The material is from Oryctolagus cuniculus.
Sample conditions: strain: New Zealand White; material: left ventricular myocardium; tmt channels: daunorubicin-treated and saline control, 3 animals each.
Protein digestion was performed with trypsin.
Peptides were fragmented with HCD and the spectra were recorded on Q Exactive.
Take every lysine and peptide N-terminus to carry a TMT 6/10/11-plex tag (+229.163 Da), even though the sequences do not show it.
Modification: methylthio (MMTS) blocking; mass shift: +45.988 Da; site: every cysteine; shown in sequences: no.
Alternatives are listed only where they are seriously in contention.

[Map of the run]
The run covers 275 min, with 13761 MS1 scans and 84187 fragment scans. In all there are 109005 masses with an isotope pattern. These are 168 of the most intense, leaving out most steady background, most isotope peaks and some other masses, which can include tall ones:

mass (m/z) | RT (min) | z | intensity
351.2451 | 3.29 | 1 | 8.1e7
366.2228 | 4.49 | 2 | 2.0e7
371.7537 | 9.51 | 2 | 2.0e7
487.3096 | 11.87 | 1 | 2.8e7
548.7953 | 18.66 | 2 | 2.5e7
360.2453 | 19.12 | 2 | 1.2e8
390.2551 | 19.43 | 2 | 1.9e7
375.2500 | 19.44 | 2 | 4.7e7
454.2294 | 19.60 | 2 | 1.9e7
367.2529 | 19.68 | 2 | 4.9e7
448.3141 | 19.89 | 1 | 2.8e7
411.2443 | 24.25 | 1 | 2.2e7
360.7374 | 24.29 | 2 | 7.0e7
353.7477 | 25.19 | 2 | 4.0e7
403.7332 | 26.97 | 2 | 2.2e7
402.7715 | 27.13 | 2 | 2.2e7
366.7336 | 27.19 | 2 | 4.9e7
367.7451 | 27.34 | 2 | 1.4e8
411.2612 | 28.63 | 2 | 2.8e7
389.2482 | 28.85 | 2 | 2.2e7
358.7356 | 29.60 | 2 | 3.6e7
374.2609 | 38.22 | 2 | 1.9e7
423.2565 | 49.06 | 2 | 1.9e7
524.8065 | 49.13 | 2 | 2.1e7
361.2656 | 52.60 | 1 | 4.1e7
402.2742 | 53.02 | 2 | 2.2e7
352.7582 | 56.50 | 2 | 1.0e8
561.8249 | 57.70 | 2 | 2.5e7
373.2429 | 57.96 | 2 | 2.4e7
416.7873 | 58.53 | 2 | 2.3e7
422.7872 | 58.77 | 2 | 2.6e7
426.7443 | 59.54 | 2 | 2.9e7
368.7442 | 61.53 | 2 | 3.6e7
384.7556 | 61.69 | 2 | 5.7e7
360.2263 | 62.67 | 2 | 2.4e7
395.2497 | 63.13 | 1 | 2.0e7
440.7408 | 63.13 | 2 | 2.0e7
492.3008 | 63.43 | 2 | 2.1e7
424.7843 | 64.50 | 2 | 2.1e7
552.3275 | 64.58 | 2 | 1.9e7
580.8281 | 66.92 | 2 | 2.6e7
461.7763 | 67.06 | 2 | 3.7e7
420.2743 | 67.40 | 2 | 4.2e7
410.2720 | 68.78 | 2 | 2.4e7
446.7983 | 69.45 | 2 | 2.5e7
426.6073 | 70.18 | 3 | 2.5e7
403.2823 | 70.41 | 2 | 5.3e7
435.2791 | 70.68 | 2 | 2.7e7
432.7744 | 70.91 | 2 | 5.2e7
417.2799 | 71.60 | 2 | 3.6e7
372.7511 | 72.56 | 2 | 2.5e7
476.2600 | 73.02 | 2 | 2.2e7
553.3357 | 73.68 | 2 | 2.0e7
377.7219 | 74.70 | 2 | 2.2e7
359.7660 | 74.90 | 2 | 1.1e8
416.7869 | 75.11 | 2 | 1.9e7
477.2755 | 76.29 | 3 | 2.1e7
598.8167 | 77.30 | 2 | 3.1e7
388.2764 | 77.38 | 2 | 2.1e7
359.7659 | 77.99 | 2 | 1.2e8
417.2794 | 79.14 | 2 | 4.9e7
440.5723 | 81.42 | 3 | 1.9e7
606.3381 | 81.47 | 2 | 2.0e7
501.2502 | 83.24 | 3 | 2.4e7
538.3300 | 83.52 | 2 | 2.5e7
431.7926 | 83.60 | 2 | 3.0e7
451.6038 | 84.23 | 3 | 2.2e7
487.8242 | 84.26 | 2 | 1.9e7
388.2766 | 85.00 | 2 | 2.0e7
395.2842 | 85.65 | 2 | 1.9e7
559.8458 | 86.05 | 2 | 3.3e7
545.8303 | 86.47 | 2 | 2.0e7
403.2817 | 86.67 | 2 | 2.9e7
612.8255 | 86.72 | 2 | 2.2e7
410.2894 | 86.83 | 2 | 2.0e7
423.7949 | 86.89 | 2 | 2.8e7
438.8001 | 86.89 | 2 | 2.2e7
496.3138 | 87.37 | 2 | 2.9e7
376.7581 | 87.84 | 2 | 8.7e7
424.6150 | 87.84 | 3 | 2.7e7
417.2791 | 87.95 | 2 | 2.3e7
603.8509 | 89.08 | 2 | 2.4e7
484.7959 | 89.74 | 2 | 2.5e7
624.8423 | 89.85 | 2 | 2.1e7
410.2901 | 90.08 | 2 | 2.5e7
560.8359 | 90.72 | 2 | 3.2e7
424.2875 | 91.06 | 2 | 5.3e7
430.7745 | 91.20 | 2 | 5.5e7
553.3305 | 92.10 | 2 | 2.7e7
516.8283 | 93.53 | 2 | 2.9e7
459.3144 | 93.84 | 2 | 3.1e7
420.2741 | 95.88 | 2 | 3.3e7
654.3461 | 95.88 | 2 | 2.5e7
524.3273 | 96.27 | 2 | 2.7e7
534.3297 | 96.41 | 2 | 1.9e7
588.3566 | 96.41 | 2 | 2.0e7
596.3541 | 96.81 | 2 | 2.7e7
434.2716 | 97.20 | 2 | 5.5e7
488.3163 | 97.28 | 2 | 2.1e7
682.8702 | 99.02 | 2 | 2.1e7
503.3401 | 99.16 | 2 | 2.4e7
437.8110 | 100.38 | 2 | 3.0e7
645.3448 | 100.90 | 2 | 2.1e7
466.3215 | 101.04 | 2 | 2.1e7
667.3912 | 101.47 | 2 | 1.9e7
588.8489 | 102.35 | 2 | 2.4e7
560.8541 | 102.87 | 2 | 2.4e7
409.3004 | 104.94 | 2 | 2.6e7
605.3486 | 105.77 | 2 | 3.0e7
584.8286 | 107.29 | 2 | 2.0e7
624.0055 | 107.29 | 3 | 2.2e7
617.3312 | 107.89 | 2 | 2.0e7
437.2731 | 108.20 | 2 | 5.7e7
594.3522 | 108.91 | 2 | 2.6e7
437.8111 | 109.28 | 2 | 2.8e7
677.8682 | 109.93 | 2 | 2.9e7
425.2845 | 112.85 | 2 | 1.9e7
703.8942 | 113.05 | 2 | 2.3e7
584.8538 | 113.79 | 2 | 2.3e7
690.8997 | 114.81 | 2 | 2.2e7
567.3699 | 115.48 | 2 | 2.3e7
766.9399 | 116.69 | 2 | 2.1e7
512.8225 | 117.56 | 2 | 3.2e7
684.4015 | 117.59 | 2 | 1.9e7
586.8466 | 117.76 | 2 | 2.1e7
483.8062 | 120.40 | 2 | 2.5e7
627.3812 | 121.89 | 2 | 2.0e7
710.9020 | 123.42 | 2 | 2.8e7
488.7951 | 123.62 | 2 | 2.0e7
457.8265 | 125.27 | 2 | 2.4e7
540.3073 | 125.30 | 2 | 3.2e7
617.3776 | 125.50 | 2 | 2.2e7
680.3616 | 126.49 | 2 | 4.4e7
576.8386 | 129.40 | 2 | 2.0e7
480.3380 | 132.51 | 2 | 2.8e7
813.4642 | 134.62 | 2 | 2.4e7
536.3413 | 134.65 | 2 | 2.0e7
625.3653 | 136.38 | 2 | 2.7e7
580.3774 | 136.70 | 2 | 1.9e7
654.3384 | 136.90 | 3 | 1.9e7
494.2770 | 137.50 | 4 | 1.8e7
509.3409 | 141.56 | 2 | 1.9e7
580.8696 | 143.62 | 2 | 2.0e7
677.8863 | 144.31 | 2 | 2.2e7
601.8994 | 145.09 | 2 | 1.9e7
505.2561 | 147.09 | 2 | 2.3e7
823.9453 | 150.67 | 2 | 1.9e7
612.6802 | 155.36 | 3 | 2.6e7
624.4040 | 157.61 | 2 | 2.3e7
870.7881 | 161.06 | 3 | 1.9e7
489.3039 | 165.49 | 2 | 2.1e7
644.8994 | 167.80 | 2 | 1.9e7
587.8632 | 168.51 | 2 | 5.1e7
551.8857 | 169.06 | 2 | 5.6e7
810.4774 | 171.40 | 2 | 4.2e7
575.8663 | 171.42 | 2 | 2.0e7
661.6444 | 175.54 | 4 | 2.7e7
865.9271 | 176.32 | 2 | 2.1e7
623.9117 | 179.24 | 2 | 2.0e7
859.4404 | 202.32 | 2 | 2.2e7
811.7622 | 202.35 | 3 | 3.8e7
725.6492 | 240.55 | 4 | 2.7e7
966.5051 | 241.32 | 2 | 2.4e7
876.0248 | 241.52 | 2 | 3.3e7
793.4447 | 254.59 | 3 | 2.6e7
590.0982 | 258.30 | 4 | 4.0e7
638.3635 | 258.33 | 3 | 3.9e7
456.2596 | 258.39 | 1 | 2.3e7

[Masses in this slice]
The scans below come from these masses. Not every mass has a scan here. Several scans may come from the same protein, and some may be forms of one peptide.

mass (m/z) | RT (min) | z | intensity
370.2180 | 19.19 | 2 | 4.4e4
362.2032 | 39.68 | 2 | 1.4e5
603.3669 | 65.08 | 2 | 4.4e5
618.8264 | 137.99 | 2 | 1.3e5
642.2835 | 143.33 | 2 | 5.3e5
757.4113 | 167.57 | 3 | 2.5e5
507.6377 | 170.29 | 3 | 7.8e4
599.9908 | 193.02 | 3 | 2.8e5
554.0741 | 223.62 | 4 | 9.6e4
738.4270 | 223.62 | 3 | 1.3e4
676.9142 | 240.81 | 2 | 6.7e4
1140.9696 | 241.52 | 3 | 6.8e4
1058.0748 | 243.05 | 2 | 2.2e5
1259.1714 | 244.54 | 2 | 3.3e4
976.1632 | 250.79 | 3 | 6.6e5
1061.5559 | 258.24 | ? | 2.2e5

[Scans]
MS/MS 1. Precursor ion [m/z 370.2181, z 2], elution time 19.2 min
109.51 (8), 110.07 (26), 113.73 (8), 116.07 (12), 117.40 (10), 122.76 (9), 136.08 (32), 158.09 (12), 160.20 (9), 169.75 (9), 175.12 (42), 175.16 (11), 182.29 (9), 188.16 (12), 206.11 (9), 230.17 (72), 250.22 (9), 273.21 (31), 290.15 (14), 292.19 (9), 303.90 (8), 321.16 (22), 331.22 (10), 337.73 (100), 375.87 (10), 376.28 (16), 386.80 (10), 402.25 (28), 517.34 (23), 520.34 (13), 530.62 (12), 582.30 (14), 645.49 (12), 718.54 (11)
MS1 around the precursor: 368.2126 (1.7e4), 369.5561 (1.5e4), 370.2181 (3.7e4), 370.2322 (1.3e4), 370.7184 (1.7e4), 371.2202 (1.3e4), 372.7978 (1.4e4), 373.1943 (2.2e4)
Fragment assignments: nothing assigned
Hits: no reliable match

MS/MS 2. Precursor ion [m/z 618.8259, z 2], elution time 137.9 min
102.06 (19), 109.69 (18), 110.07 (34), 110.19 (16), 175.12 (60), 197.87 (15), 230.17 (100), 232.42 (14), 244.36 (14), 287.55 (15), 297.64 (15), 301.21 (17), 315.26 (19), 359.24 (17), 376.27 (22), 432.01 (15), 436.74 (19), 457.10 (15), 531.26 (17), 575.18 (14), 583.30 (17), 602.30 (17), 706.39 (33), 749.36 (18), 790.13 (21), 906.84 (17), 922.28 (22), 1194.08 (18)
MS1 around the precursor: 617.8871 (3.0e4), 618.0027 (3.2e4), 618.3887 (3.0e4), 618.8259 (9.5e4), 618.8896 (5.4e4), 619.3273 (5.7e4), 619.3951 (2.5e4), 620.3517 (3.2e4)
Fragment assignments: 102.06 is imm. E; 175.12 is y1+; 230.17 is intact tag; 301.21 is b1+; 359.24 is y3+; 531.26 is b3+; 602.30 is b4+; 706.39 is y6+; 749.36 is b5+
Hits: {"ADDAFEALR": "99%"}
From: Elongin-B (ELOB, G1SYL8)

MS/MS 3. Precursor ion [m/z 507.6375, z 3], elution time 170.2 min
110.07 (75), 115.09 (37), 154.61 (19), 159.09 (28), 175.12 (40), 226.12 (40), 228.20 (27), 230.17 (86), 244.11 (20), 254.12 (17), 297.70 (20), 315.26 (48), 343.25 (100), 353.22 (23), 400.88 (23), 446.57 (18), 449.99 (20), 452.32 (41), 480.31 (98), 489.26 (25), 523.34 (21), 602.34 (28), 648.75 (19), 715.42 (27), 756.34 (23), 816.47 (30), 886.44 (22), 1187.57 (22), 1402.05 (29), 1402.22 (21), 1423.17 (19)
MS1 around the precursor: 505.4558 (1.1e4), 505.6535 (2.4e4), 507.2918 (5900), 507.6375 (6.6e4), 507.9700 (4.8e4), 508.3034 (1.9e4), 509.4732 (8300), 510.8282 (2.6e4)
Fragment assignments: 110.07 is imm. H; 159.09 is imm. W; 175.12 is y1+; 226.12 is PQ internal; 230.17 is intact tag; 244.11 is GW internal; 315.26 is a1+; 343.25 is b1+; 353.22 is b4++; 452.32 is a2+; 480.31 is b2+; 489.26 is y4+; 602.34 is y5+; 715.42 is y6+; 816.47 is y7+
Hits: {"IHPQTIIAGWR": "99%"}
From: T-complex protein 1 subunit beta (CCT2, A0A5F9DM38)

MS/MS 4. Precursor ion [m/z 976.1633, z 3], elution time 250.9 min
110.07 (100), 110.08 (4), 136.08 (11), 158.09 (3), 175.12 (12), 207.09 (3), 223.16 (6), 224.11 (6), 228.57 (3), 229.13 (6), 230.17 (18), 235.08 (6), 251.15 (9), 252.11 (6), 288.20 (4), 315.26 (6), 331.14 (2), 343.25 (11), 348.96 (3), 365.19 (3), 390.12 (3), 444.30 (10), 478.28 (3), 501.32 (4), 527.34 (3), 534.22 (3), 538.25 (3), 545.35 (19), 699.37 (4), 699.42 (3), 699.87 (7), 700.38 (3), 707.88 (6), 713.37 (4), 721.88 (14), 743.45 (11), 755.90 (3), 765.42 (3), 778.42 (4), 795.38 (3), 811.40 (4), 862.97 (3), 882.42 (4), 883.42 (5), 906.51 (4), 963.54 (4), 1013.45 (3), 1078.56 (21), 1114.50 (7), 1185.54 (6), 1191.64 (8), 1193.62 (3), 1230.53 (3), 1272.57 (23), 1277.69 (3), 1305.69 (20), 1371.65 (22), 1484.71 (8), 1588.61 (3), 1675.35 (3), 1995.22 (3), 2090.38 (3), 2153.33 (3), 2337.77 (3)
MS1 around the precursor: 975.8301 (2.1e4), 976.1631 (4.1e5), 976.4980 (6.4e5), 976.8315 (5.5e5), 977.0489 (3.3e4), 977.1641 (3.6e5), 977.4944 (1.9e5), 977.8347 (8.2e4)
Fragment assignments: 110.07 is imm. H; 136.08 is imm. Y; 158.09 is y1-NH3+; 175.12 is y1+; 223.16 is HL-CO internal; 224.11 is NH-CO internal; 230.17 is intact tag; 251.15 is HL internal; 252.11 is NH internal; 288.20 is y2+; 315.26 is a1+; 343.25 is b1+; 365.19 is LNH internal; 444.30 is b2+; 478.28 is LNHL internal; 527.34 is b3-H2O+; 534.22 is PTYGD internal; 538.25 is y4+; 545.35 is b3+; 713.37 is b11-NH3++; 721.88 is b11++; 743.45 is b5+; 778.42 is b12++; 795.38 is y7+; 811.40 is y15++; 882.42 is y8+; 906.51 is b6+; 963.54 is b7+; 1013.45 is y9+; 1078.56 is b8+; 1114.50 is y10+; 1185.54 is y11+; 1191.64 is b9+; 1272.57 is y12+; 1277.69 is a10+; 1305.69 is b10+; 1371.65 is y13+; 1484.71 is y14+
Hits: {"LTTPTYGDLNHLVSATMSGVTTCLR": "99%"}
From: Tubulin beta chain (TUBB, G1SH05)

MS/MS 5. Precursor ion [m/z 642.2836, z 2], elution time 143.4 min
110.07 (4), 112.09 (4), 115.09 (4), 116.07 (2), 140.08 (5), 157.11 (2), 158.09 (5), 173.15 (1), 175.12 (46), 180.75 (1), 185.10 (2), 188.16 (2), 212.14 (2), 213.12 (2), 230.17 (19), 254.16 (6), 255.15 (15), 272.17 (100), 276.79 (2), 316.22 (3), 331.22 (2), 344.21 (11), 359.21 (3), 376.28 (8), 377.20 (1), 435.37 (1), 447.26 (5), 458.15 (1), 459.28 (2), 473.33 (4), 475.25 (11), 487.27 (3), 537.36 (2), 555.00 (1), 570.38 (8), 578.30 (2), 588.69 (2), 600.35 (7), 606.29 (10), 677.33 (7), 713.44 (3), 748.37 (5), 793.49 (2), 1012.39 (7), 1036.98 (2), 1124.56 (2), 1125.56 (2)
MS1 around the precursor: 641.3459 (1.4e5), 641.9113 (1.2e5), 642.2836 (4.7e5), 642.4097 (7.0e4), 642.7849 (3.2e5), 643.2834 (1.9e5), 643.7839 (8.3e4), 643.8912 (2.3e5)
Fragment assignments: 112.09 is imm. R-NH3; 157.11 is y1-H2O+; 158.09 is y1-NH3+; 175.12 is y1+; 230.17 is intact tag; 254.16 is y2-H2O+; 255.15 is y2-NH3+; 272.17 is y2+; 316.22 is a1+; 344.21 is b1+; 447.26 is a2+; 475.25 is b2+; 578.30 is a3+; 606.29 is b3+; 677.33 is b4+; 748.37 is b5+; 1012.39 is b7+
Hits: {"NMMAACDPR": "99%"}
From: Tubulin beta chain (TUBB, G1SH05)

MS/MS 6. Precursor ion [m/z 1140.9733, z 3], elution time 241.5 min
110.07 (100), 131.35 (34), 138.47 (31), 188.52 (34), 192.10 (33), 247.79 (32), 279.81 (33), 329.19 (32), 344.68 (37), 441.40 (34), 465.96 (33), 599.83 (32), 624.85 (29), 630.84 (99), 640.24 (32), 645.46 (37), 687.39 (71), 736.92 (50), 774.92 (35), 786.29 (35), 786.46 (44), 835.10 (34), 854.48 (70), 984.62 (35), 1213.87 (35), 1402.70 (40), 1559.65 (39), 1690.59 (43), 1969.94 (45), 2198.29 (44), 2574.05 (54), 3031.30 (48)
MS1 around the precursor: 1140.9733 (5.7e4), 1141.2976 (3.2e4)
Fragment assignments: 110.07 is imm. H; 630.84 is b10++; 687.39 is b11++; 736.92 is b12++; 786.46 is b13++; 854.48 is b6+
Hits: {"VEPDIAPTAHLVVYAVLPDGEIVADTEK via the M+1 peak": "50%", "something else": "50%"}
From: Pregnancy zone protein (G1SQV9), if the peptide is right

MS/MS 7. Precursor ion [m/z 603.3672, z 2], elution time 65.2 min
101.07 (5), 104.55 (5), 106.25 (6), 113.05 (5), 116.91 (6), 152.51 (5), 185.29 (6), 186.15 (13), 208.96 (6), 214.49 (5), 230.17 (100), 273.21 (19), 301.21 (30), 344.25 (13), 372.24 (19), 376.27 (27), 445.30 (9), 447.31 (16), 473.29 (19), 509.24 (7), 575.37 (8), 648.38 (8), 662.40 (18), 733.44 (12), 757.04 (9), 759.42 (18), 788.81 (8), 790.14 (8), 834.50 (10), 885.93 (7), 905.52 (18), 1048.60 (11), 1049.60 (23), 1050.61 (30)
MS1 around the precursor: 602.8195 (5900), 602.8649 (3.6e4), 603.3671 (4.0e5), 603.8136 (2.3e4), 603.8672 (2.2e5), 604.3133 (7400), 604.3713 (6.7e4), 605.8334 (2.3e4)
Fragment assignments: 101.07 is imm. Q; 230.17 is intact tag; 273.21 is a1+; 301.21 is b1+; 344.25 is a2+; 372.24 is b2+; 376.27 is y1+; 445.30 is a3+; 447.31 is y2+; 473.29 is b3+; 575.37 is y3+; 662.40 is y4+; 733.44 is y5+; 759.42 is b6+; 905.52 is y7+
Hits: {"AATASQAK": "99%"}
From: Serpin domain-containing protein (A0A5F9C4W7)

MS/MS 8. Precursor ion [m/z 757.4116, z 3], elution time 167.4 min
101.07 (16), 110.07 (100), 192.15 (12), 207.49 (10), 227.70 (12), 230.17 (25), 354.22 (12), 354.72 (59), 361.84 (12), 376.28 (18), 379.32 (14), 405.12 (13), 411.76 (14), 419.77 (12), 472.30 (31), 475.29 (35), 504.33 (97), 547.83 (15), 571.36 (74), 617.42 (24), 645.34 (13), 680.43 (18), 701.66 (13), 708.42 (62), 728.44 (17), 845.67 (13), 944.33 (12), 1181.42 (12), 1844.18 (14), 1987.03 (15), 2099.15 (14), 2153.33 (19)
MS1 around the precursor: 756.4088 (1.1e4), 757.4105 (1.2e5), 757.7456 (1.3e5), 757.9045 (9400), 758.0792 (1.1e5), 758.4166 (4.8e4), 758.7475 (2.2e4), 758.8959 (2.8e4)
Fragment assignments: 101.07 is imm. Q; 110.07 is imm. H; 230.17 is intact tag; 354.72 is b4++; 376.28 is y1+; 472.30 is b2+; 475.29 is b6++; 504.33 is y3+; 571.36 is b3+; 617.42 is y4+; 680.43 is a4+; 708.42 is b4+; 728.44 is y5-NH3+
Hits: {"EIVHLQAGQCGNQIGAK": "45%", "EIVHIQAGQCGNQIGAK": "45%"}
From: a variant or close relative of Tubulin beta chain (TUBB, G1SH05)

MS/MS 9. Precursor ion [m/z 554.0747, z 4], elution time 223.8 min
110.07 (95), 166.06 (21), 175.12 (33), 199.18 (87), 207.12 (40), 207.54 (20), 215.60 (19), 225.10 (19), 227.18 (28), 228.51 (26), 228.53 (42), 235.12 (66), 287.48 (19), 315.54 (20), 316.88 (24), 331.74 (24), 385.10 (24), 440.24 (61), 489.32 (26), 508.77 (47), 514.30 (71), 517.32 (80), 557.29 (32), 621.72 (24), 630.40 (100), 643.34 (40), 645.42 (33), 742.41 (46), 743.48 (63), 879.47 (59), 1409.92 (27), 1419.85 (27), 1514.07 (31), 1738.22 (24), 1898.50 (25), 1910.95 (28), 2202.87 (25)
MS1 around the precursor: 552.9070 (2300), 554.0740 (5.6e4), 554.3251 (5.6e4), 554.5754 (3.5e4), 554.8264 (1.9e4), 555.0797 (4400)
Fragment assignments: 110.07 is imm. H; 175.12 is y1+; 199.18 is LI-CO internal; 207.12 is PH-CO internal; 227.18 is LI internal; 235.12 is PH internal; 440.24 is y7++; 489.32 is a3+; 508.77 is y8++; 514.30 is y4+; 517.32 is b3+; 557.29 is y9++; 630.40 is b4+; 643.34 is y5+; 742.41 is y6+; 743.48 is b5+; 879.47 is y7+
Hits: {"LSSLIIIMPHHVEPLER": "99%"}
From: Serpin domain-containing protein (A0A5F9C4W7)

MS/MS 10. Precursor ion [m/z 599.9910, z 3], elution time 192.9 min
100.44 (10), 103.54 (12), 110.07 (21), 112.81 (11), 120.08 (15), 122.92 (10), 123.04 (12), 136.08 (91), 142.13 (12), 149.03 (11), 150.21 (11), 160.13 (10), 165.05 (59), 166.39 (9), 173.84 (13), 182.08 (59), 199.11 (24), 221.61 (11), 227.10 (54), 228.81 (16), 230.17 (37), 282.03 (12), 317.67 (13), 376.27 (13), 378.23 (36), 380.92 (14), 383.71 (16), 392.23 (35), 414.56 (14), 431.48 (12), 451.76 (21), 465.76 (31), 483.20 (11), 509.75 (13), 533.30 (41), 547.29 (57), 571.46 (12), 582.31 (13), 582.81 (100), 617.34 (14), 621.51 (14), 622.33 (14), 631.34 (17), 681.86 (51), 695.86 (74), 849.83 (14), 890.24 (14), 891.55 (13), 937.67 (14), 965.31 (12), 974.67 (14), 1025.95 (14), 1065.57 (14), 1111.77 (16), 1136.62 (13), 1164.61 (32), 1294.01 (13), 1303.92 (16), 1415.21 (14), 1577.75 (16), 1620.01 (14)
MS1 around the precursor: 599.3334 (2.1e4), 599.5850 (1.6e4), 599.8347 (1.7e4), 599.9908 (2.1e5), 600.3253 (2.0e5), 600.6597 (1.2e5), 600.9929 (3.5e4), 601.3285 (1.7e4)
Fragment assignments: nothing assigned
Hits: unassigned

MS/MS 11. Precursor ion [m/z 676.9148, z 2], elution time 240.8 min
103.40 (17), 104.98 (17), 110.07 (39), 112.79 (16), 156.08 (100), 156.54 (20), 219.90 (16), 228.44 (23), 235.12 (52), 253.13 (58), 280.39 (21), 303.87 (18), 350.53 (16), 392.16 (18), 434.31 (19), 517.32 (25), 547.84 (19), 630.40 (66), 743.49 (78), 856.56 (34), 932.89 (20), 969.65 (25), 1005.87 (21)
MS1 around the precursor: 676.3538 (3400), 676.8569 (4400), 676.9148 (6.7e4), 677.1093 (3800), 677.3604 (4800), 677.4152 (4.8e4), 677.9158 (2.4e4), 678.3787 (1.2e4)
Compared with scan 9, this peptide measures about 860.45 Da lighter. The peaks in common include scan 9's b3+, b4+ and b5+.
Fragment assignments: 110.07 is imm. H; 156.08 is y1+; 235.12 is y2-H2O+; 253.13 is y2+; 517.32 is b3+; 630.40 is b4+; 743.49 is b5+; 856.56 is b6+; 969.65 is b7+
Hits: {"LSSLIIIMPH": "99%"}
From: Serpin domain-containing protein (A0A5F9C4W7)

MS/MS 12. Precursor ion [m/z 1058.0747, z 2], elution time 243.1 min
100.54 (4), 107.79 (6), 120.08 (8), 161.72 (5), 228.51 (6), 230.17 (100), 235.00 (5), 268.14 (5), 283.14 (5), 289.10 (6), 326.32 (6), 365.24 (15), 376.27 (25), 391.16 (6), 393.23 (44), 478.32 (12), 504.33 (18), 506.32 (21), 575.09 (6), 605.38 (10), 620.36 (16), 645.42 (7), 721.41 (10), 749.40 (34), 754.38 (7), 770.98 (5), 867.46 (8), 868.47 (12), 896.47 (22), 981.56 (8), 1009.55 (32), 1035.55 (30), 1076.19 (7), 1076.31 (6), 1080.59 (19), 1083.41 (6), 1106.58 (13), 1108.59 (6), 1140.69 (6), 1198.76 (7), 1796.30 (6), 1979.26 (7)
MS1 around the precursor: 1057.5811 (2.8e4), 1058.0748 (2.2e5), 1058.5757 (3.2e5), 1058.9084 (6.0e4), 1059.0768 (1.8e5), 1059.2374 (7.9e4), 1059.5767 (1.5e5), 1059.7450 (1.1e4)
Fragment assignments: 120.08 is imm. F; 230.17 is intact tag; 365.24 is a1+; 376.27 is y1+; 391.16 is NEF internal; 393.23 is b1+; 478.32 is a2+; 504.33 is y2+; 506.32 is b2+; 605.38 is y3+; 620.36 is b3+; 721.41 is a4+; 749.40 is b4+; 754.38 is y4+; 867.46 is y5+; 868.47 is a5+; 896.47 is b5+; 981.56 is a6+; 1009.55 is b6+; 1035.55 is y7+; 1080.59 is b7+; 1106.58 is y8+
Hits: {"YINEFLAPALCTQK": "99%"}
From: phosphopyruvate hydratase (ENO1, U3KN85)

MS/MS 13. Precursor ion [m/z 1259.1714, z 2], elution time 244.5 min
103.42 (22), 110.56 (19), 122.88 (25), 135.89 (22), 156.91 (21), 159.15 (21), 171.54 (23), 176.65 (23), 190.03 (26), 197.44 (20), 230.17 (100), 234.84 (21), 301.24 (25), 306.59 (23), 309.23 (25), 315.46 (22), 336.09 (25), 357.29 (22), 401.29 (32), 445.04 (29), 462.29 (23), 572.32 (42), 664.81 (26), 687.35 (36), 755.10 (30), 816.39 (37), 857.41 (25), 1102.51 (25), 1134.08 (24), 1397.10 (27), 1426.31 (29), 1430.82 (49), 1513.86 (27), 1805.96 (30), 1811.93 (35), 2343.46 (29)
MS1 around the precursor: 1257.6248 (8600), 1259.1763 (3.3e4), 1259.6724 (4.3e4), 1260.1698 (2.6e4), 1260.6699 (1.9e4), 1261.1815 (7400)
Fragment assignments: 230.17 is intact tag; 301.24 is a1+; 401.29 is y3+; 572.32 is b3+; 687.35 is b4+; 816.39 is b5+; 1430.82 is y14+
Hits: {"VQDDEVGDGTTSVTVLAAELLR": "60%", "something else": "40%"}
From: T-complex protein 1 subunit beta (CCT2, A0A5F9DM38), if the peptide is right

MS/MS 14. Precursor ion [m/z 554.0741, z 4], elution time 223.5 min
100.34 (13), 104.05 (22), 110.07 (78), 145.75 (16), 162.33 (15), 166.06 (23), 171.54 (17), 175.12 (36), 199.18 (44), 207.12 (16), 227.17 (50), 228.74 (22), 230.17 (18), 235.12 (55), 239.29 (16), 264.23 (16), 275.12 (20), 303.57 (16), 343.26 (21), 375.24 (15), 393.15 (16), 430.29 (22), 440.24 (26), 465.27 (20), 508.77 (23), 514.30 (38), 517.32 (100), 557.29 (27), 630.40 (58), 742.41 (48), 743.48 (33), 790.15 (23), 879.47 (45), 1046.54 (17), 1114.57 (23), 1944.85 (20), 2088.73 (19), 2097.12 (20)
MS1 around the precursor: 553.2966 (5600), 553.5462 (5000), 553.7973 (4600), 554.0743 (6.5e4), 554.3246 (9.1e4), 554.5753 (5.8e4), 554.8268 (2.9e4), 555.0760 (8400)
Same precursor as scan 9 and at about the same time. Shared peaks include that scan's b5+, y1+, y4+, y6+, y7+, y7++, y8++ and y9++.
Fragment assignments: 104.05 is imm. M; 110.07 is imm. H; 175.12 is y1+; 199.18 is LI-CO internal; 207.12 is PH-CO internal; 227.17 is LI internal; 230.17 is intact tag; 235.12 is PH internal; 275.12 is HH internal; 343.26 is b1+; 430.29 is b2+; 440.24 is y7++; 508.77 is y8++; 514.30 is y4+; 517.32 is b3+; 557.29 is y9++; 630.40 is b4+; 742.41 is y6+; 743.48 is b5+; 879.47 is y7+
Hits: {"LSSLIIIMPHHVEPLER": "99%"}
From: Serpin domain-containing protein (A0A5F9C4W7)

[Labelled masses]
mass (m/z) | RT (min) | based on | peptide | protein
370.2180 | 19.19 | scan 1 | unknown | -
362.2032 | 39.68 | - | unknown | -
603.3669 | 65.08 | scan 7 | AATASQAK | Serpin domain-containing protein (A0A5F9C4W7)
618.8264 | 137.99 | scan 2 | ADDAFEALR | ELOB
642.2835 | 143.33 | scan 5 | NMMAACDPR | TUBB
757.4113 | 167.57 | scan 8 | EIVHLQAGQCGNQIGAK (I or L uncertain) | a variant or close relative of TUBB
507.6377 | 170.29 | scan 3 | IHPQTIIAGWR | CCT2
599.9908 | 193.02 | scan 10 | unknown | -
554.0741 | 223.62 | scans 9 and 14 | LSSLIIIMPHHVEPLER | Serpin domain-containing protein (A0A5F9C4W7)
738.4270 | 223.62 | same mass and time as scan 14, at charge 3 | LSSLIIIMPHHVEPLER | Serpin domain-containing protein (A0A5F9C4W7)
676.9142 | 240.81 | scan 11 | LSSLIIIMPH | Serpin domain-containing protein (A0A5F9C4W7)
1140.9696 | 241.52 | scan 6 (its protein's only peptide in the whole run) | VEPDIAPTAHLVVYAVLPDGEIVADTEK via the M+1 peak (uncertain) | Pregnancy zone protein (G1SQV9), if the peptide is right (rests on one peptide)
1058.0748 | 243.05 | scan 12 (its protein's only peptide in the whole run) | YINEFLAPALCTQK | ENO1 (rests on one peptide)
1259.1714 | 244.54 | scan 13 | VQDDEVGDGTTSVTVLAAELLR (uncertain) | CCT2, if the peptide is right
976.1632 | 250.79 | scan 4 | LTTPTYGDLNHLVSATMSGVTTCLR | TUBB
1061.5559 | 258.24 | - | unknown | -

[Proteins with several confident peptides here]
- Scans 4, 5 and 8: 3 peptides of Tubulin beta chain (TUBB, G1SH05) or of its close relatives.
- Scans 7, 9, 11 and 14: 3 peptides of Serpin domain-containing protein (A0A5F9C4W7). These scans cover residues 77-84 and 244-260 of its 321 residues.